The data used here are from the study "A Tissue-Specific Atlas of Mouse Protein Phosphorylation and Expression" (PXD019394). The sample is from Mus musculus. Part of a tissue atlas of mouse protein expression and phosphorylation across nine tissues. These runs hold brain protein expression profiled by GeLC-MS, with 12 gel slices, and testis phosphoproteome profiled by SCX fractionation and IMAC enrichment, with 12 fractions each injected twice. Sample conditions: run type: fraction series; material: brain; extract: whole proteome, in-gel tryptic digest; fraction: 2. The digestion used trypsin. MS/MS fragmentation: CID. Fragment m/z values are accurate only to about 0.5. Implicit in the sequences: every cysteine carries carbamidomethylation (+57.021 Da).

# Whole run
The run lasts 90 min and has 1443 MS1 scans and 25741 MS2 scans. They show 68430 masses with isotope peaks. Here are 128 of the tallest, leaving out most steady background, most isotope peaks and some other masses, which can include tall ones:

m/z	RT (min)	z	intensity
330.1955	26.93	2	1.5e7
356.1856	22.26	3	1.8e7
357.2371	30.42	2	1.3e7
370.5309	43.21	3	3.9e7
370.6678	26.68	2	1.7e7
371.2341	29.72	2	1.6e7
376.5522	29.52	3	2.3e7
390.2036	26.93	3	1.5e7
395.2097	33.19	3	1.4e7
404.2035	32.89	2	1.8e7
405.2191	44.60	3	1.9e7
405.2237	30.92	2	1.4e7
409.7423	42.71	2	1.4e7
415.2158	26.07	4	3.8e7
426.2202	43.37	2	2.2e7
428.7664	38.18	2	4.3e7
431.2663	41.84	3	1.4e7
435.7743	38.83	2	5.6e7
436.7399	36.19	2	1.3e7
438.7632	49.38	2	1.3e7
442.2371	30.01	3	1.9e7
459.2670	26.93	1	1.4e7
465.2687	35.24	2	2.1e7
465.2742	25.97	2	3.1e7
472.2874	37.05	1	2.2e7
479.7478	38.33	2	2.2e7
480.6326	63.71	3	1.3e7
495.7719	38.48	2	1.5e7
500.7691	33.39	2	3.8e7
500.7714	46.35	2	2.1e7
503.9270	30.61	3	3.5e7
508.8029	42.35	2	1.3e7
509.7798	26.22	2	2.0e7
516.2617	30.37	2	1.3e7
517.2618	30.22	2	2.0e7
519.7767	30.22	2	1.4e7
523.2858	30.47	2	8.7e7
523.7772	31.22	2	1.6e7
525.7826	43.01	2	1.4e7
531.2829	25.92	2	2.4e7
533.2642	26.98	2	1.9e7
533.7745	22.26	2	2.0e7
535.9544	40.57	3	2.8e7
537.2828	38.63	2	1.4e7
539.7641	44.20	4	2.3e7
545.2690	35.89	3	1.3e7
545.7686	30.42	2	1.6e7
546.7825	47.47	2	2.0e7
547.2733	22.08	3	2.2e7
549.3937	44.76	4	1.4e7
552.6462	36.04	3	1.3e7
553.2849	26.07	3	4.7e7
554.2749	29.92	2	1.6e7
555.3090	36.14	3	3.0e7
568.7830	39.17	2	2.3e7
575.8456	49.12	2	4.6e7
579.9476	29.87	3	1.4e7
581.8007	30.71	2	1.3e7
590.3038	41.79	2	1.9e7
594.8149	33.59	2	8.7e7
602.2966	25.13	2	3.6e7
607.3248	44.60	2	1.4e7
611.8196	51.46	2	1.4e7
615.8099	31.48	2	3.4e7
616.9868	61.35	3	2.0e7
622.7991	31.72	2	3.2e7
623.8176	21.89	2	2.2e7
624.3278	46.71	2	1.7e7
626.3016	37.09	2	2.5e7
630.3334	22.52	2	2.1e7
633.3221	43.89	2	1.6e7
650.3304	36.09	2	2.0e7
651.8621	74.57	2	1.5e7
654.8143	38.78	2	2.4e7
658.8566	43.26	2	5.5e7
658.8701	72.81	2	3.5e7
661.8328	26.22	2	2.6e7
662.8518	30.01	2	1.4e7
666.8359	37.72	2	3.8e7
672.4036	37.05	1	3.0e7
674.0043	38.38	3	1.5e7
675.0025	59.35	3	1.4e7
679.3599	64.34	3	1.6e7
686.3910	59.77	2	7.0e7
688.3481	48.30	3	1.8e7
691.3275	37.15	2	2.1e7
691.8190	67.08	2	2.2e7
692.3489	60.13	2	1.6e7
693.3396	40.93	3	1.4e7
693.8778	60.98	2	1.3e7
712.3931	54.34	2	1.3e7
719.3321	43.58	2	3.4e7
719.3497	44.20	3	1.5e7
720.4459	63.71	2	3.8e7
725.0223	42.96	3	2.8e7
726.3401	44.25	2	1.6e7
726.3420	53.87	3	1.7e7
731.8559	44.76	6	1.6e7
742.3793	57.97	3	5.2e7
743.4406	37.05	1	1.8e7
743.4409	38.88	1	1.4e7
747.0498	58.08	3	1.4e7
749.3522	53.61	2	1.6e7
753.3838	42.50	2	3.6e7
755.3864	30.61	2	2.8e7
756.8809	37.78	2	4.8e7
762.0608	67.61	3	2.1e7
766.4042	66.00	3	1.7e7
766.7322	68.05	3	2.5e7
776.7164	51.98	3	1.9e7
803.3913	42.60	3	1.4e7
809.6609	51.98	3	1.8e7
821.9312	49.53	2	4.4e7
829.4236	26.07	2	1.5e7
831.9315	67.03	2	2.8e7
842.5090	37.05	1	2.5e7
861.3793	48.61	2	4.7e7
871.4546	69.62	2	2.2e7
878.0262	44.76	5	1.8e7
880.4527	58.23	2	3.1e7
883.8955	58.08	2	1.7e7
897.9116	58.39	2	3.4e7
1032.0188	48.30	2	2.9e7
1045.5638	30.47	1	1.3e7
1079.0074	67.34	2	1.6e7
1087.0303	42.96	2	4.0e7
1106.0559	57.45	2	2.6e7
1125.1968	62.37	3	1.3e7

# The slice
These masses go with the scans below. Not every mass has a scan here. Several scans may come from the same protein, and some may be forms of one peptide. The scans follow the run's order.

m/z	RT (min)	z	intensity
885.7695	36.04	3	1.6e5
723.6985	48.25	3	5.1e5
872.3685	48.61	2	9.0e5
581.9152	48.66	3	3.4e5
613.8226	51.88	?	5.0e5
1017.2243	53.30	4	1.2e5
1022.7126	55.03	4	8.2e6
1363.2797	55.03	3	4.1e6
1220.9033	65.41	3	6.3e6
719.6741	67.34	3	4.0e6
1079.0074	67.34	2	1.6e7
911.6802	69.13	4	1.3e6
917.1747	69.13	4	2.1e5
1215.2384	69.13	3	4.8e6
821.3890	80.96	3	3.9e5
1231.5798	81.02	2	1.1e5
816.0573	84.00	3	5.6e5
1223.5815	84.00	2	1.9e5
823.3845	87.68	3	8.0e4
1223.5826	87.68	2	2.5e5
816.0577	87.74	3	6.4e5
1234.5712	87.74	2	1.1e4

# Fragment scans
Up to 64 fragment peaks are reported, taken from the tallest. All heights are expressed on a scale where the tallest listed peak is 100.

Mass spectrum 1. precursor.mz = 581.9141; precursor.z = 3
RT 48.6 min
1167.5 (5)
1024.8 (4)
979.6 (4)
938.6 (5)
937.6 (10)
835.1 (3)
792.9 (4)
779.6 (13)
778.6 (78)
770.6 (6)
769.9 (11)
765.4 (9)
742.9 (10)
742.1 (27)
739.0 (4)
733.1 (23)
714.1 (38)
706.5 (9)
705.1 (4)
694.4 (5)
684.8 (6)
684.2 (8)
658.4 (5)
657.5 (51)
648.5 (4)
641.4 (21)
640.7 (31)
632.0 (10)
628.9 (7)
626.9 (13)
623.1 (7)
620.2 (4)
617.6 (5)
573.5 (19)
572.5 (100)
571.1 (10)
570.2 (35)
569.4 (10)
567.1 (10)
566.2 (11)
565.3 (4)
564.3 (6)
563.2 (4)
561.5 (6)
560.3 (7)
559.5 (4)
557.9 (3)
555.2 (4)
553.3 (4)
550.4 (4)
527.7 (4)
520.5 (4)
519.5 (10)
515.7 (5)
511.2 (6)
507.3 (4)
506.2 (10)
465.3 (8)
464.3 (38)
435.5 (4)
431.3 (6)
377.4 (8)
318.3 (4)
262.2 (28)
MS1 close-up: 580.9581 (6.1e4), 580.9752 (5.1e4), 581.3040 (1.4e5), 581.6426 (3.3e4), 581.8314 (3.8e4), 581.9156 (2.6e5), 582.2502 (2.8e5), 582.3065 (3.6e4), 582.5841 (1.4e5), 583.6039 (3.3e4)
Sequences that fit:
1) STELGSDYYELSDSR plus a sodium ion in place of a proton (+21.982 Da), site not determined: 90%
From: Microtubule-associated protein 2 (Map2, P20357)
Annotation:
* 262.2 = y2
* 377.4 = y3
* 464.3 = y4
* 706.5 = y6
* 435.5 = y7++
* 628.9 = y10++
* 657.5 = y11++
* 714.1 = y12++
* 778.6 = y13++
* 318.3 = b3
* 431.3 = b4
* 1167.5 = b10
* 640.7 = b11++
* 684.2 = b12++
* 742.1 = b13++
* 560.3 = y5-NH3
* 694.4 = b7-H2O
* 632.0 = b11-H2O++
* 733.1 = b13-H2O++
* 465.3 = y4 iso1

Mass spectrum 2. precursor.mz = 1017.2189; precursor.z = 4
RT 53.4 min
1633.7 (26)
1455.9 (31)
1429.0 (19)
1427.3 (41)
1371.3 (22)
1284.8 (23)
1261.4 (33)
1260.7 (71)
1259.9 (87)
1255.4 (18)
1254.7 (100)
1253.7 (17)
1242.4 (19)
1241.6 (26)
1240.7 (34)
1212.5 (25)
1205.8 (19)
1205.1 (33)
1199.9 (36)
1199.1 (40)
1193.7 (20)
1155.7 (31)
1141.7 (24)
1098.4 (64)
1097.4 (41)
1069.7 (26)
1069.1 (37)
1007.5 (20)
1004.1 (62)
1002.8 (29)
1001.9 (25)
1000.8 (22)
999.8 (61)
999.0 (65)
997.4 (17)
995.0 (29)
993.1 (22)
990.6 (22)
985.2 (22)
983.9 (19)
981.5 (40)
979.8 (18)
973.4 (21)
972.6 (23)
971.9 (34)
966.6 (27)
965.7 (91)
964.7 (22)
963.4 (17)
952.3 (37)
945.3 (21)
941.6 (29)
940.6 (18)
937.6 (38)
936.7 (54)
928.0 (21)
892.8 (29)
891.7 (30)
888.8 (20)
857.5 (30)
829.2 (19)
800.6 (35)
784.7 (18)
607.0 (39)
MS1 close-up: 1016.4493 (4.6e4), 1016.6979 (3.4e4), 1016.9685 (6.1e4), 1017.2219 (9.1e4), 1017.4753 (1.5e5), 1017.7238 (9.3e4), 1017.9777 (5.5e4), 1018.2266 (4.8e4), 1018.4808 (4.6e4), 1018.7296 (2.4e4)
Sequences that fit:
1) ASQPSPPAQEAGYSTLAQSYTPDHPSELPEEPSSPQER: 90%
From: Microtubule-associated protein 2 (Map2, P20357)
Annotation:
* 800.6 = y7
* 1155.7 = y10
* 1098.4 = y19++
* 1141.7 = y20++
* 1205.8 = y21++
* 1284.8 = b13
* 936.7 = b19++
* 1633.7 = b31++

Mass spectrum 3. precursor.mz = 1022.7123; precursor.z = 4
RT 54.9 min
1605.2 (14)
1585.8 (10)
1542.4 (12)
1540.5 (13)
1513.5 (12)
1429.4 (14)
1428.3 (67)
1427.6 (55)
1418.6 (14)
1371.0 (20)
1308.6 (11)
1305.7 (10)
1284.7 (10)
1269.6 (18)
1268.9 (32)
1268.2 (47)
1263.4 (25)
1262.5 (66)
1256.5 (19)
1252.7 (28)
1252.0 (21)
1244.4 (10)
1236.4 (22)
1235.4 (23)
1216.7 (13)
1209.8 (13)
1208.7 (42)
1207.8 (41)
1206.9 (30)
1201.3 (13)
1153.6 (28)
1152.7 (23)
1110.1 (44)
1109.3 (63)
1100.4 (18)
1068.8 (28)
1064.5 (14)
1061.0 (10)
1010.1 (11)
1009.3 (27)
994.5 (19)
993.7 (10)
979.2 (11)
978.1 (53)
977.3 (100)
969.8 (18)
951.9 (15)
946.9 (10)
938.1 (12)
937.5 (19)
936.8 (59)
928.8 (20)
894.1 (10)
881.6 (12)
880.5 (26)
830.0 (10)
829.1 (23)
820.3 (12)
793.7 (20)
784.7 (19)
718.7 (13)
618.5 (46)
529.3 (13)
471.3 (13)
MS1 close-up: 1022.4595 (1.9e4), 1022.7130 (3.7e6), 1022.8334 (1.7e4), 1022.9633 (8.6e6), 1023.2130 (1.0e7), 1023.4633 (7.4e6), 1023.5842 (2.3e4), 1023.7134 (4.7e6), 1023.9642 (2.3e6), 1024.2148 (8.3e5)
Sequences that fit:
1) ASQPSPPAQEAGYSTLAQSYTPDHPSELPEEPSSPQER plus a sodium ion in place of a proton (+21.982 Da), site not determined: 40%
From: Microtubule-associated protein 2 (Map2, P20357), if the peptide is right
Annotation:
* 529.3 = y4
* 977.3 = y17++
* 1109.3 = y19++
* 1152.7 = y20++
* 1216.7 = y21++
* 1252.0 = y22++
* 1308.6 = y23++
* 1206.9 = y33+++
* 1268.2 = y35+++
* 471.3 = b5
* 993.7 = b10
* 1064.5 = b11
* 1284.7 = b13
* 1585.8 = b16
* 936.8 = b19++
* 1068.8 = b21++
* 1256.5 = a13

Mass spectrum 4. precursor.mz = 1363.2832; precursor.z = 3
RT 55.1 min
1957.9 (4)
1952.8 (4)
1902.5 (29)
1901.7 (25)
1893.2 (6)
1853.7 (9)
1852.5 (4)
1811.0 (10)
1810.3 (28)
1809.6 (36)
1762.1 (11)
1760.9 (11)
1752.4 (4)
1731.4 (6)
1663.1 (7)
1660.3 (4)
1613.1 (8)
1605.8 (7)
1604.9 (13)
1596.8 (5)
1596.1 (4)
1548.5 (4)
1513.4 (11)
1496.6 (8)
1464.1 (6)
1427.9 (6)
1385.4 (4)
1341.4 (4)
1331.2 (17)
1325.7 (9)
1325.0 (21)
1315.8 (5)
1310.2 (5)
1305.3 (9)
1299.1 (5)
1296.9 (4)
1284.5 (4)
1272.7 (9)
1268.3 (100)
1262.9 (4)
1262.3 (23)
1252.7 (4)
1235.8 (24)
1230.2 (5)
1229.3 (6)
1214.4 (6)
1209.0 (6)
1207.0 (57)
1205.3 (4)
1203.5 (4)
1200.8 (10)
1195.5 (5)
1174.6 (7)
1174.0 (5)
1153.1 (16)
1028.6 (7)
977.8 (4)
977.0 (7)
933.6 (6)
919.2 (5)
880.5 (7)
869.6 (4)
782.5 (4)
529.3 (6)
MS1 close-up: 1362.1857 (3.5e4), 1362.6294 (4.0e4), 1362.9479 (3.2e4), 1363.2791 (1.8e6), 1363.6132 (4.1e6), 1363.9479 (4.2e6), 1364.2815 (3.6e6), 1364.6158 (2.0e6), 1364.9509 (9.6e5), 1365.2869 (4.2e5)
Sequences that fit:
1) ASQPSPPAQEAGYSTLAQSYTPDHPSELPEEPSSPQER, carrying a sodium ion in place of a proton (+21.982 Da) at an undetermined site: 40%
From: Microtubule-associated protein 2 (Map2, P20357), if the peptide is right
Annotation:
* 529.3 = y4
* 1952.8 = y17
* 977.0 = y17++
* 1548.5 = y28++
* 1760.9 = y32++
* 1809.6 = y33++
* 1207.0 = y33+++
* 1235.8 = y34+++
* 1901.7 = y35++
* 1284.5 = b13
* 782.5 = y7-H2O
* 1200.8 = y33-H2O+++
* 1268.3 = y35+++ or y11

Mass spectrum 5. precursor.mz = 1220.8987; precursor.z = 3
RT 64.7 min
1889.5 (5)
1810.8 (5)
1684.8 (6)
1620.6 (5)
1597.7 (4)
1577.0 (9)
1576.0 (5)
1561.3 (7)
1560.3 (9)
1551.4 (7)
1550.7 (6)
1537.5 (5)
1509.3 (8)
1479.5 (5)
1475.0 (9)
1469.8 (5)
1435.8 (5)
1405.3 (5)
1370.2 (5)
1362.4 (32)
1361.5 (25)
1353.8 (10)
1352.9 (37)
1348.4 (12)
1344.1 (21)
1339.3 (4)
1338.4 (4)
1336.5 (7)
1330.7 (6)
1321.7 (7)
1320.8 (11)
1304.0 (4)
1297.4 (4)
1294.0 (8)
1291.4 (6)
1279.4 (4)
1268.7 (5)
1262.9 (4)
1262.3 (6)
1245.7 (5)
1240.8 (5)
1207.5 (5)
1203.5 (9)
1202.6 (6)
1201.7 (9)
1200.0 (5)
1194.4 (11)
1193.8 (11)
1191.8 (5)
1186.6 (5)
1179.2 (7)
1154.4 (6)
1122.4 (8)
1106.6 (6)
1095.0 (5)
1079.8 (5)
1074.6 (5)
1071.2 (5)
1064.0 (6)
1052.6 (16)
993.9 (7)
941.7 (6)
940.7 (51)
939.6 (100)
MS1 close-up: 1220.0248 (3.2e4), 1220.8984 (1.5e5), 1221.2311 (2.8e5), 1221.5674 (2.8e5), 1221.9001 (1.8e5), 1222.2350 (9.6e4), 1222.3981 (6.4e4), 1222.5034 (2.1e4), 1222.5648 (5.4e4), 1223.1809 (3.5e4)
Sequences that fit:
1) GHDLSPLASDILTN[+0.9840]TSGSM[+15.9949]DEGDDYLPPTTPAVEK: 65%
2) GHDLSPLASDILTNTSGSM[+15.9949]DEGDDYLPPTTPAVEK as its M+1 isotope: 5%
From: Microtubule-associated protein 2 (Map2, P20357), if the peptide is right
Annotation (top candidate):
* 939.6 = y9
* 1052.6 = y10
* 1330.7 = y12
* 1106.6 = b11
* 1320.8 = b13
* 1361.5 = b26++
* 1509.3 = b29++
* 1201.7 = b12-H2O
* 1352.9 = b26-H2O++
* 940.7 = y9 iso1
* 1202.6 = b12-H2O iso1
* 1321.7 = b13 iso1

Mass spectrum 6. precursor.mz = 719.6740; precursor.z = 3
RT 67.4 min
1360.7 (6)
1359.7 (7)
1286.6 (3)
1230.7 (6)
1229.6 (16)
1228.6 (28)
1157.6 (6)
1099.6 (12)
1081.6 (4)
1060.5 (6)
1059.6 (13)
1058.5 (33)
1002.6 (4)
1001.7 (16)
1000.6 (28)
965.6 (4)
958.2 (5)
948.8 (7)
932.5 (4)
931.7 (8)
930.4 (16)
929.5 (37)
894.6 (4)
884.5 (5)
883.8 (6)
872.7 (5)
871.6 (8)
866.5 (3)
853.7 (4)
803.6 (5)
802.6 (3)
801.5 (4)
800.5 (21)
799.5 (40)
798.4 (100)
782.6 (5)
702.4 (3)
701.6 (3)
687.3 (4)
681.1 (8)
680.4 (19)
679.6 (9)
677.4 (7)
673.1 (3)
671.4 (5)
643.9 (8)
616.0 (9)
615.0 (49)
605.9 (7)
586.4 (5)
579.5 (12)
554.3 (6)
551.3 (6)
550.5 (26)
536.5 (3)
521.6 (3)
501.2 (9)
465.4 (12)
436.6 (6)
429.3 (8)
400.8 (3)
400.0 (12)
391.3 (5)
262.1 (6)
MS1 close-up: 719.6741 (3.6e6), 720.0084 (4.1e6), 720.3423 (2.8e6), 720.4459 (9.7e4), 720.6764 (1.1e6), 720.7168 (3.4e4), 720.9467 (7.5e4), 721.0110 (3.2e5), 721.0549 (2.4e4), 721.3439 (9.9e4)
Sequences that fit:
1) LEGAGSATIAEVEMPFYEDK: 99%
From: Microtubule-associated protein 2 (Map2, P20357)
Annotation:
* 262.1 = y2
* 391.3 = y3
* 554.3 = y4
* 798.4 = y6
* 400.0 = y6++
* 465.4 = y7++
* 1058.5 = y8
* 1157.6 = y9
* 579.5 = y9++
* 1286.6 = y10
* 643.9 = y10++
* 679.6 = y11++
* 958.2 = y18++
* 586.4 = b7
* 687.3 = b8
* 871.6 = b10
* 1000.6 = b11
* 501.2 = b11++
* 1099.6 = b12
* 550.5 = b12++
* 1228.6 = b13
* 615.0 = b13++
* 1359.7 = b14
* 680.4 = b14++
* 782.6 = b9-H2O
* 1081.6 = b12-H2O
* 605.9 = b13-H2O++
* 929.5 = y7 or y17++
* 799.5 = y6 iso1
* 872.7 = b10 iso1
* 1001.7 = b11 iso1
* 1059.6 = y8 iso1
* 1229.6 = b13 iso1
* 1360.7 = b14 iso1

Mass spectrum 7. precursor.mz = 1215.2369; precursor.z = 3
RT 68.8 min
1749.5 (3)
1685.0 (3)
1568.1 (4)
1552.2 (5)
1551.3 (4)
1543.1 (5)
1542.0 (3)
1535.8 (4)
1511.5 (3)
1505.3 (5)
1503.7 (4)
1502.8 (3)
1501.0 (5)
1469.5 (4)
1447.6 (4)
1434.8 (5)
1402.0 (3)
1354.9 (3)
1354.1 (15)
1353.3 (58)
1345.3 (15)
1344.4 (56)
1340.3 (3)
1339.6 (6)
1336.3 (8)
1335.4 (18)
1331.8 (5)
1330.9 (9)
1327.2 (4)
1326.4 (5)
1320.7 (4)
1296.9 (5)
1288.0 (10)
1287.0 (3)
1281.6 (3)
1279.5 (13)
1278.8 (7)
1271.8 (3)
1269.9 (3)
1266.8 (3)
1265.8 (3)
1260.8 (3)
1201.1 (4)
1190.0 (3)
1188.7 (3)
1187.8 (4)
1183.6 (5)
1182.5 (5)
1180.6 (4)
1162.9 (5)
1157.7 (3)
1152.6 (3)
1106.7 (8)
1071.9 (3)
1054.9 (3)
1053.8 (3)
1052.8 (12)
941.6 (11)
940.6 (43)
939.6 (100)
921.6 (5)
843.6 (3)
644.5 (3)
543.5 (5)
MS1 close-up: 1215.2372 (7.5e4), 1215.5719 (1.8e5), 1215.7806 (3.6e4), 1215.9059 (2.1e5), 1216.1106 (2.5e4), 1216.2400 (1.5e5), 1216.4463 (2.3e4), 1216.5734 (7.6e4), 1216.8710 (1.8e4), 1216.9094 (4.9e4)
Sequences that fit:
1) GHDLSPLASDILTNTSGSMDEGDDYLPPTTPAVEK: 90%
From: Microtubule-associated protein 2 (Map2, P20357)
Annotation:
* 543.5 = y5
* 644.5 = y6
* 939.6 = y9
* 1052.8 = y10
* 1330.9 = y12
* 1269.9 = y24++
* 1326.4 = y25++
* 1106.7 = b11
* 1434.8 = b14
* 1535.8 = b15
* 1071.9 = b21++
* 1157.7 = b23++
* 1296.9 = b25++
* 1353.3 = b26++
* 1402.0 = b27++
* 1501.0 = b29++
* 1551.3 = b30++
* 1685.0 = b33++
* 1749.5 = b34++
* 921.6 = y9-H2O
* 1288.0 = b25-H2O++
* 1344.4 = b26-H2O++
* 940.6 = y9 iso1
* 1053.8 = y10 iso1
* 1331.8 = y12 iso1

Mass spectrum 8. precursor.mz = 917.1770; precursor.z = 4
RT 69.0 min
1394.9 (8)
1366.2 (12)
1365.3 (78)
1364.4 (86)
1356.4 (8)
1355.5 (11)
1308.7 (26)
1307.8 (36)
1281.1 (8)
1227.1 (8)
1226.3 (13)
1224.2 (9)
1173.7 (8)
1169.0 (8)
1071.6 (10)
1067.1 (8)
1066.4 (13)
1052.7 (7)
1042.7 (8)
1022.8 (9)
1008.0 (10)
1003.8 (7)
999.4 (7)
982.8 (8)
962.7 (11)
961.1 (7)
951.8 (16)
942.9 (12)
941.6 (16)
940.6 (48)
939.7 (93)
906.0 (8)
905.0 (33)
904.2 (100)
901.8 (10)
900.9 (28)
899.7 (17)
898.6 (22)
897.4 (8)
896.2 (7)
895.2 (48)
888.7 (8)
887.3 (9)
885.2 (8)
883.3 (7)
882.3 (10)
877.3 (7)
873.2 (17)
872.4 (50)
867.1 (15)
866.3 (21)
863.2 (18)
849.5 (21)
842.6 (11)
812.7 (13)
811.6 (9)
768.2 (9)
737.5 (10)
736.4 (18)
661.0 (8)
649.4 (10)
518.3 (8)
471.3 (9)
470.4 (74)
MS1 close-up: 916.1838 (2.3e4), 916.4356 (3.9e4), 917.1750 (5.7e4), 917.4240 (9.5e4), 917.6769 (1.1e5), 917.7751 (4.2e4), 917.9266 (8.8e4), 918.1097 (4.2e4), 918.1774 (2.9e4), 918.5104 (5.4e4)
Sequences that fit:
1) GHDLSPLASDILTNTSGSMDEGDDYLPPTTPAVEK plus a sodium ion in place of a proton (+21.982 Da), site not determined: 40%
From: Microtubule-associated protein 2 (Map2, P20357), if the peptide is right
Annotation:
* 842.6 = y8
* 939.7 = y9
* 470.4 = y9++
* 1052.7 = y10
* 885.2 = y16++
* 1022.8 = y19++
* 1066.4 = y20++
* 1173.7 = y22++
* 1224.2 = y23++
* 1394.9 = y26++
* 661.0 = b13++
* 1071.6 = b21++
* 1169.0 = b23++
* 1226.3 = b24++
* 1307.8 = b25++
* 1364.4 = b26++
* 940.6 = y9 iso1

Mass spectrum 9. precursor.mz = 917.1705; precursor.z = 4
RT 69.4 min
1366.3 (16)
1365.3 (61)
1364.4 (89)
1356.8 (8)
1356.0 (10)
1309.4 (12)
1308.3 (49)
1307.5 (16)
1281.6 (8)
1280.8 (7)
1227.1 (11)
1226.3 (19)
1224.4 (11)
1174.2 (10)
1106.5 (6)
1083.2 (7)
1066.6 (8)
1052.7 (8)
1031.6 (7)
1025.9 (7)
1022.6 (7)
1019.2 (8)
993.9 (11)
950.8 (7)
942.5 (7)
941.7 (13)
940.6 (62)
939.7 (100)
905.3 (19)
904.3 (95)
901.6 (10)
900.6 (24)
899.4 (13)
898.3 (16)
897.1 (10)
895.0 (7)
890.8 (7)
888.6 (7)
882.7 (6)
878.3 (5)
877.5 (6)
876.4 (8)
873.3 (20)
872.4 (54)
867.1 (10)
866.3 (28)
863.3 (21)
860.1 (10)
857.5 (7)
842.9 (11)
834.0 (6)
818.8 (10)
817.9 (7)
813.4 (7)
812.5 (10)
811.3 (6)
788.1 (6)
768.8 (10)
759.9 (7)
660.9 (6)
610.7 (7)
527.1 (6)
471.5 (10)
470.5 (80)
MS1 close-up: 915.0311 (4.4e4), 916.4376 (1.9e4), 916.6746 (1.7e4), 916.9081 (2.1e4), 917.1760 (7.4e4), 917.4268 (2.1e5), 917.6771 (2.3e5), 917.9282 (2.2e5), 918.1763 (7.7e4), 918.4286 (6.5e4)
Sequences that fit:
1) GHDLSPLASDILTNTSGSMDEGDDYLPPTTPAVEK with a sodium ion in place of a proton (+21.982 Da) (unlocalised): 40%
From: Microtubule-associated protein 2 (Map2, P20357), if the peptide is right
Annotation:
* 842.9 = y8
* 939.7 = y9
* 470.5 = y9++
* 1052.7 = y10
* 527.1 = y10++
* 950.8 = y17++
* 1022.6 = y19++
* 1224.4 = y23++
* 1280.8 = y24++
* 993.9 = b10
* 610.7 = b12++
* 768.8 = b15++
* 1226.3 = b24++
* 1364.4 = b26++
* 940.6 = y9 iso1

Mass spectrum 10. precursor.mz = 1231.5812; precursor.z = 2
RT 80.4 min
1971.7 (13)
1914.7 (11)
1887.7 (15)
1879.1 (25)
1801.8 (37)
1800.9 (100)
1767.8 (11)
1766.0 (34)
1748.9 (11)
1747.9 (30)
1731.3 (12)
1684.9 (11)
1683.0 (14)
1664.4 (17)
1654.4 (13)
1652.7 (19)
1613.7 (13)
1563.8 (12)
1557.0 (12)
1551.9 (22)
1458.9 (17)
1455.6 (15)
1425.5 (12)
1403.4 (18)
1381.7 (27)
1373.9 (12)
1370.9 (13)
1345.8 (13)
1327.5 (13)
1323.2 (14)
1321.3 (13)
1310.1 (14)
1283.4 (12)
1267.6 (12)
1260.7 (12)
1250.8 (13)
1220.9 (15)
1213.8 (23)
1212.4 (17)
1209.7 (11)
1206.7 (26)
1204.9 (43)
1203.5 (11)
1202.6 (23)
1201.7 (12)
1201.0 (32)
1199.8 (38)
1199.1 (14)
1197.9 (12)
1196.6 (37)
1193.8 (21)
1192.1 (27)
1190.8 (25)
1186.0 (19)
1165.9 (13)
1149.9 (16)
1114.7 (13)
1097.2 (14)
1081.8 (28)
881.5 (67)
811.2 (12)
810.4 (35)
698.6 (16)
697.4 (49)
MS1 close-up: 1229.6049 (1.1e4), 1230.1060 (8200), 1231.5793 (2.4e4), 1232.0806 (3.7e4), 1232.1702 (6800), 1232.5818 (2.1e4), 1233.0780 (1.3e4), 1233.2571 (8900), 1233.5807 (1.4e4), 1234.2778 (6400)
Sequences that fit:
1) SM[+15.9949]SINLPM[+15.9949]SCLDSIALGFNFGR: 90%
From: Microtubule-associated protein 2 (Map2, P20357)
Annotation:
* 697.4 = y6
* 810.4 = y7
* 881.5 = y8
* 1196.6 = y11
* 1800.9 = y16
* 1114.7 = y20++
* 1381.7 = b12
* 1652.7 = b15
* 1766.0 = b16
* 1747.9 = b16-H2O
* 698.6 = y6 iso1
* 1748.9 = b16-H2O iso1
* 1801.8 = y16 iso1

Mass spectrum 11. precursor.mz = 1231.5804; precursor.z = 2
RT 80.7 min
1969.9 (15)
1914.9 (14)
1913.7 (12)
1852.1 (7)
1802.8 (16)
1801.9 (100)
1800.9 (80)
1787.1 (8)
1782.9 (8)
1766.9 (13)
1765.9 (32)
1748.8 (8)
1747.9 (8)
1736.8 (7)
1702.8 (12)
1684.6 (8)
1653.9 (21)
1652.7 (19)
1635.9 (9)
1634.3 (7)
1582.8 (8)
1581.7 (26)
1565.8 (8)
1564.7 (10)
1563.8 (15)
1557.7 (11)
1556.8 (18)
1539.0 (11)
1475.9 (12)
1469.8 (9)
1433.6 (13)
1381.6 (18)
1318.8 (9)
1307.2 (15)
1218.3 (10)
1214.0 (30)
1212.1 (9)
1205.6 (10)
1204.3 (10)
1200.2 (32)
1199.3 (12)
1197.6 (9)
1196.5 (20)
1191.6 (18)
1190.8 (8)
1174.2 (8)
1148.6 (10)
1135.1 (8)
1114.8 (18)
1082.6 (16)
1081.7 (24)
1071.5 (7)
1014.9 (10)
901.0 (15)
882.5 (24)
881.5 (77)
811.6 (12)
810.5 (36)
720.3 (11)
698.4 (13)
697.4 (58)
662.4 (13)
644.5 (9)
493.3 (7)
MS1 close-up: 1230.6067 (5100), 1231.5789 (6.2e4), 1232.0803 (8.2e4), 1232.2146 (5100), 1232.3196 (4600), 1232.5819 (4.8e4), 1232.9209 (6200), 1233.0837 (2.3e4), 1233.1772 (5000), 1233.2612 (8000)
The same precursor as scan 10 and at about the same time. The peaks in common include scan 10's b12, b15, b16, y6, y7, y8, y16 and y20++.
Sequences that fit:
1) SM[+15.9949]SINLPM[+15.9949]SCLDSIALGFNFGR: 99%
From: Microtubule-associated protein 2 (Map2, P20357)
Annotation:
* 493.3 = y4
* 697.4 = y6
* 810.5 = y7
* 881.5 = y8
* 1081.7 = y10
* 1469.8 = y13
* 1556.8 = y14
* 1800.9 = y16
* 901.0 = y16++
* 1071.5 = y19++
* 1114.8 = y20++
* 662.4 = b6
* 1381.6 = b12
* 1581.7 = b14
* 1652.7 = b15
* 1765.9 = b16
* 1969.9 = b18
* 1782.9 = y16-H2O
* 644.5 = b6-H2O
* 1563.8 = b14-H2O
* 1747.9 = b16-H2O
* 698.4 = y6 iso1
* 811.6 = y7 iso1
* 882.5 = y8 iso1
* 1082.6 = y10 iso1
* 1557.7 = y14 iso1
* 1582.8 = b14 iso1
* 1653.9 = b15 iso1
* 1766.9 = b16 iso1
* 1801.9 = y16 iso1

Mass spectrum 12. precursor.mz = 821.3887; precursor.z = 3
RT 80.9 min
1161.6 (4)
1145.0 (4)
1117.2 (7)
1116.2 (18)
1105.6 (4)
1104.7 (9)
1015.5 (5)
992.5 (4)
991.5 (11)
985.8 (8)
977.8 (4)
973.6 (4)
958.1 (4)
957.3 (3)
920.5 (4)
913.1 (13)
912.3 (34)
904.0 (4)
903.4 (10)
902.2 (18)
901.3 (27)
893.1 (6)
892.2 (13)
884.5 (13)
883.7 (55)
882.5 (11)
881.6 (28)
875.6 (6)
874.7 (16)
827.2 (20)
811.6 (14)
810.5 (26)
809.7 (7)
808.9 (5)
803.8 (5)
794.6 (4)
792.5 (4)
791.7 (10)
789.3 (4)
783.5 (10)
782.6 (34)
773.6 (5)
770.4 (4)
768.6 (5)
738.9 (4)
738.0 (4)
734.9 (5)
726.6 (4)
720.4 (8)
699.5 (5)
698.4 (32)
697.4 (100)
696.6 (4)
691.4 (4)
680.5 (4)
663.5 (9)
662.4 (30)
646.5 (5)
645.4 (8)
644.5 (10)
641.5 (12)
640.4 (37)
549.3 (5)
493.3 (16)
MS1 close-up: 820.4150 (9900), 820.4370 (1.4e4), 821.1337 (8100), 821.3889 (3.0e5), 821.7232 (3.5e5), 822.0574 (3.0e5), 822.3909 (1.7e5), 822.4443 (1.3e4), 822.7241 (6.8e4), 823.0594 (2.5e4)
The same neutral mass as scan 11, at another charge and at about the same time. Recurring here: scan 11's b6, y4, y6, y7, y8 and y16++.
Sequences that fit:
1) SM[+15.9949]SINLPM[+15.9949]SCLDSIALGFNFGR: 90%
From: Microtubule-associated protein 2 (Map2, P20357)
Annotation:
* 493.3 = y4
* 640.4 = y5
* 697.4 = y6
* 810.5 = y7
* 881.6 = y8
* 901.3 = y16++
* 549.3 = b5
* 662.4 = b6
* 691.4 = b12++
* 791.7 = b14++
* 827.2 = b15++
* 883.7 = b16++
* 912.3 = b17++
* 1116.2 = b20++
* 792.5 = y7-H2O
* 892.2 = y16-H2O++
* 644.5 = b6-H2O
* 782.6 = b14-H2O++
* 874.7 = b16-H2O++
* 641.5 = y5 iso1
* 663.5 = b6 iso1
* 698.4 = y6 iso1
* 811.6 = y7 iso1
* 882.5 = y8 iso1

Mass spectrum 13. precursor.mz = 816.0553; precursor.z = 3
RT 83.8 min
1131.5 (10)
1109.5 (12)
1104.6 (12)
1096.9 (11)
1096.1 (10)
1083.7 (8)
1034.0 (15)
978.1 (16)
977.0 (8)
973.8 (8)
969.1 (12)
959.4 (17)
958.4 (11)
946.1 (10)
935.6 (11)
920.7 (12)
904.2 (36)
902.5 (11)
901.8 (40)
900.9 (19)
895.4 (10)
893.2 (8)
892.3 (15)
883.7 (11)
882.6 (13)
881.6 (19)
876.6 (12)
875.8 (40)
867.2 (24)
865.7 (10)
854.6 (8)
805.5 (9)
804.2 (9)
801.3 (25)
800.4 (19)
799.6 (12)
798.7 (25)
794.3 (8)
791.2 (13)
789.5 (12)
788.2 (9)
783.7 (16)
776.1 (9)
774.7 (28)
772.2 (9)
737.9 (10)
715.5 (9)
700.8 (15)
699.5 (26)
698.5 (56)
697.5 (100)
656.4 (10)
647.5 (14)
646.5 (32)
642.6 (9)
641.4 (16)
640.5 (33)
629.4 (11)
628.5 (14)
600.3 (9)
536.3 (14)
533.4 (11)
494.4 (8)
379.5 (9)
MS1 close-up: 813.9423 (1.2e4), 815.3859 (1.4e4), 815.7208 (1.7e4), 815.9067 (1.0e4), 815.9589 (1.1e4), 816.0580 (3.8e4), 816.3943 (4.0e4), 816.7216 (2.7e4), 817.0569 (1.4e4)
Against scan 12, the neutral mass is about 16.00 Da lighter. Recurring here: that scan's y5, y6 and y8. Shifted by that mass, divided by the ion's charge: scan 12's b5 to 533.4, b6 to 646.5, b14++ to 783.7, b16++ to 875.8, b17++ to 904.2.
Sequences that fit:
1) SMSINLPM[+15.9949]SCLDSIALGFNFGR: 90%
From: Microtubule-associated protein 2 (Map2, P20357)
Annotation:
* 379.5 = y3
* 640.5 = y5
* 697.5 = y6
* 881.6 = y8
* 533.4 = b5
* 646.5 = b6
* 783.7 = b14++
* 875.8 = b16++
* 904.2 = b17++
* 628.5 = b6-H2O
* 641.4 = y5 iso1
* 647.5 = b6 iso1
* 698.5 = y6 iso1
* 882.6 = y8 iso1

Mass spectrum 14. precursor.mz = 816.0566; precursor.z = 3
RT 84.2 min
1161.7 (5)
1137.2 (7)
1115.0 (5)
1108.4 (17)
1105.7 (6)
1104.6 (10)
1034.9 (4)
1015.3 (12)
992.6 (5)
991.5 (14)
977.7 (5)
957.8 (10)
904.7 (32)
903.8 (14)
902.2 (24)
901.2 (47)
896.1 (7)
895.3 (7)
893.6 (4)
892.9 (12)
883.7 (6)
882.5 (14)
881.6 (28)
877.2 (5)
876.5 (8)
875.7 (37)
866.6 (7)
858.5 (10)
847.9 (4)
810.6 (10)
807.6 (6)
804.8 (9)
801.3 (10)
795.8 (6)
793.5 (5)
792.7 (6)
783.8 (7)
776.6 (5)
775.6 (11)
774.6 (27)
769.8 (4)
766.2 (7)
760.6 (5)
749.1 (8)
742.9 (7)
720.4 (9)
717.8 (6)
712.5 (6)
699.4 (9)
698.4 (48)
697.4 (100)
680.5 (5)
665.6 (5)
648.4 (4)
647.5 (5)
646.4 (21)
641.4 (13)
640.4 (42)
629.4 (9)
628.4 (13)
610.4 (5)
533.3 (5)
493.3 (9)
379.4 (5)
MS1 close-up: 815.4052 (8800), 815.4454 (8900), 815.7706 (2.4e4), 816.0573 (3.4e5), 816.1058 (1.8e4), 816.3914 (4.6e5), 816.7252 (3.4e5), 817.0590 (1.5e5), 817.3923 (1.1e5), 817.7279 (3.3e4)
Same precursor as scan 13 and at about the same time. The peaks in common include that scan's b5, b6, b16++, y3, y5, y6 and y8.
Sequences that fit:
1) SMSINLPM[+15.9949]SCLDSIALGFNFGR: 99%
From: Microtubule-associated protein 2 (Map2, P20357)
Annotation:
* 379.4 = y3
* 493.3 = y4
* 640.4 = y5
* 697.4 = y6
* 881.6 = y8
* 901.2 = y16++
* 957.8 = y17++
* 533.3 = b5
* 646.4 = b6
* 875.7 = b16++
* 1108.4 = b20++
* 680.5 = y6-NH3
* 628.4 = b6-H2O
* 717.8 = b13-H2O++
* 774.6 = b14-H2O++
* 641.4 = y5 iso1
* 647.5 = b6 iso1
* 698.4 = y6 iso1
* 882.5 = y8 iso1

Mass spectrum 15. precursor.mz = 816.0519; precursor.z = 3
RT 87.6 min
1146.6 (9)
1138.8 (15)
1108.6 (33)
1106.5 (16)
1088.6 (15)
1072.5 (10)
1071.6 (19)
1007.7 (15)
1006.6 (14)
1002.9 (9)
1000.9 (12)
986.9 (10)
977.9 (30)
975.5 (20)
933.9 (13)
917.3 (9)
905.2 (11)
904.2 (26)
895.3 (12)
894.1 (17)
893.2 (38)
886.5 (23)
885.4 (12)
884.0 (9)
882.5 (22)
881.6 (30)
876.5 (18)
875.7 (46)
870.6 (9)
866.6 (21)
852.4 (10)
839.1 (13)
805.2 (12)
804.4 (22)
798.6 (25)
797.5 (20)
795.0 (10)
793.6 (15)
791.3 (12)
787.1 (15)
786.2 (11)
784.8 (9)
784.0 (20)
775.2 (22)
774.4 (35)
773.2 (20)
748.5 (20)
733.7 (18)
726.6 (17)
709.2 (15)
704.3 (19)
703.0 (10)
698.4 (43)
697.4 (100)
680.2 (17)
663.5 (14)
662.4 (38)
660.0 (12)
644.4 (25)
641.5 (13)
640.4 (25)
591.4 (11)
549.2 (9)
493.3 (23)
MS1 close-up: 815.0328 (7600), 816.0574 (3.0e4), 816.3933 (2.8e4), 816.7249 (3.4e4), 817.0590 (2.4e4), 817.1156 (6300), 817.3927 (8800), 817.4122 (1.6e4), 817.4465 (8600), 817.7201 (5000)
Same precursor as scan 13, but 4 min later. A modification may sit on another residue here, which would move the fragments between the two sites. The peaks in common include scan 13's b16++, b17++, y5, y6 and y8.
Sequences that fit:
1) SM[+15.9949]SINLPMSCLDSIALGFNFGR: 90%
From: Microtubule-associated protein 2 (Map2, P20357)
Annotation:
* 493.3 = y4
* 640.4 = y5
* 697.4 = y6
* 881.6 = y8
* 893.2 = y16++
* 1006.6 = y18++
* 1106.5 = y20++
* 549.2 = b5
* 662.4 = b6
* 875.7 = b16++
* 904.2 = b17++
* 977.9 = b18++
* 644.4 = b6-H2O
* 774.4 = b14-H2O++
* 641.5 = y5 iso1
* 663.5 = b6 iso1
* 698.4 = y6 iso1
* 882.5 = y8 iso1

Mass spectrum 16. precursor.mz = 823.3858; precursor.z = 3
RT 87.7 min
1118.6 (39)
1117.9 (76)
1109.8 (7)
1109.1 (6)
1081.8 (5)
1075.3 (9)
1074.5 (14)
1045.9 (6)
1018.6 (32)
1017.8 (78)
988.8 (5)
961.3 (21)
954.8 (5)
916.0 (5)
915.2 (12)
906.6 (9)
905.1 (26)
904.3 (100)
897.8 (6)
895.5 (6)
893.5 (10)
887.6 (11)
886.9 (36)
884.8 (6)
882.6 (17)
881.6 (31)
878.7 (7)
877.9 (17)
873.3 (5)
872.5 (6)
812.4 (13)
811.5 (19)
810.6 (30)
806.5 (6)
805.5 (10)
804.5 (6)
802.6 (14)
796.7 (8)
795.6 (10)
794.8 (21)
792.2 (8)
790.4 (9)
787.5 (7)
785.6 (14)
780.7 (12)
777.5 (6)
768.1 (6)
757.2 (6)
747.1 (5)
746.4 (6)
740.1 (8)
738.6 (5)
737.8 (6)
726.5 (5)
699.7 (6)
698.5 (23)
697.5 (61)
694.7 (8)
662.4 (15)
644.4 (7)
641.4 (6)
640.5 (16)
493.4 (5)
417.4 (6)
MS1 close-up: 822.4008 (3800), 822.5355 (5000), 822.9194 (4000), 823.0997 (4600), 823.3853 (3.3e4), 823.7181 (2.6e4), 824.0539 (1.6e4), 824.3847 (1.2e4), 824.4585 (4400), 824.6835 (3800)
Against scan 10, this peptide measures about 5.99 Da heavier. The peaks in common include scan 10's y6, y7 and y8. Shifted by that mass, divided by the ion's charge: that scan's y20++ to 1117.9.
Sequences that fit:
1) SM[+15.9949]SINLPMSCLDSIALGFNFGR plus a sodium ion in place of a proton (+21.982 Da), site not determined: 90%
From: Microtubule-associated protein 2 (Map2, P20357)
Annotation:
* 493.4 = y4
* 640.5 = y5
* 697.5 = y6
* 810.6 = y7
* 881.6 = y8
* 1081.8 = y10
* 790.4 = y14++
* 904.3 = y16++
* 1017.8 = y18++
* 1074.5 = y19++
* 1117.9 = y20++
* 662.4 = b6
* 794.8 = b14++
* 886.9 = b16++
* 915.2 = b17++
* 417.4 = b4-H2O
* 872.5 = b8-H2O
* 785.6 = b14-H2O++
* 641.4 = y5 iso1
* 698.5 = y6 iso1
* 811.5 = y7 iso1
* 882.6 = y8 iso1

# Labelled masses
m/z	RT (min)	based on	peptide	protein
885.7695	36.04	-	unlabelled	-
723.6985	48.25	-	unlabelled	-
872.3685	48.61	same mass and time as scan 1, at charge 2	STELGSDYYELSDSR with a sodium ion in place of a proton (+21.982 Da) (unlocalised)	Map2
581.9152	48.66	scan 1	STELGSDYYELSDSR with a sodium ion in place of a proton (+21.982 Da); the site is not settled	Map2
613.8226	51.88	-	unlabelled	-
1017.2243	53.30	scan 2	ASQPSPPAQEAGYSTLAQSYTPDHPSELPEEPSSPQER	Map2
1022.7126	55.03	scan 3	ASQPSPPAQEAGYSTLAQSYTPDHPSELPEEPSSPQER plus a sodium ion in place of a proton (+21.982 Da), site not determined (only a guess)	Map2, if the peptide is right
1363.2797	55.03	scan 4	ASQPSPPAQEAGYSTLAQSYTPDHPSELPEEPSSPQER, carrying a sodium ion in place of a proton (+21.982 Da) at an undetermined site (only a guess)	Map2, if the peptide is right
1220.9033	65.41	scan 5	GHDLSPLASDILTN[+0.9840]TSGSM[+15.9949]DEGDDYLPPTTPAVEK (uncertain)	Map2, if the peptide is right
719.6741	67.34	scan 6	LEGAGSATIAEVEMPFYEDK	Map2
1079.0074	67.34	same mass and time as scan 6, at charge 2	LEGAGSATIAEVEMPFYEDK	Map2
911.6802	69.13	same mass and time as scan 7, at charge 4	GHDLSPLASDILTNTSGSMDEGDDYLPPTTPAVEK	Map2
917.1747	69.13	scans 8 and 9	GHDLSPLASDILTNTSGSMDEGDDYLPPTTPAVEK plus a sodium ion in place of a proton (+21.982 Da), site not determined (only a guess)	Map2, if the peptide is right
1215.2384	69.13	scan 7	GHDLSPLASDILTNTSGSMDEGDDYLPPTTPAVEK	Map2
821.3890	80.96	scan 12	SM[+15.9949]SINLPM[+15.9949]SCLDSIALGFNFGR	Map2
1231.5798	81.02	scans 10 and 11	SM[+15.9949]SINLPM[+15.9949]SCLDSIALGFNFGR	Map2
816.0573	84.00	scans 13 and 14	SMSINLPM[+15.9949]SCLDSIALGFNFGR	Map2
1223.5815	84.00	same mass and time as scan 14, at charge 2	SMSINLPM[+15.9949]SCLDSIALGFNFGR	Map2
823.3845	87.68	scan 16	SM[+15.9949]SINLPMSCLDSIALGFNFGR + a sodium ion in place of a proton (+21.982 Da) (site open)	Map2
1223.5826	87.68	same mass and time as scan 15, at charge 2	SM[+15.9949]SINLPMSCLDSIALGFNFGR	Map2
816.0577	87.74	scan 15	SM[+15.9949]SINLPMSCLDSIALGFNFGR	Map2
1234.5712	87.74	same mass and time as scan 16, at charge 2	SM[+15.9949]SINLPMSCLDSIALGFNFGR, carrying a sodium ion in place of a proton (+21.982 Da) at an undetermined site	Map2

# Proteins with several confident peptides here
- Scans 1, 2, 6, 7, 10, 11, 12, 13, 14, 15 and 16: 5 peptides of Microtubule-associated protein 2 (Map2, P20357). These scans cover residues 545-564, 583-597, 622-659 and 700-756 of its 1828 residues. Scans 3, 4, 5, 8 and 9 may belong here too.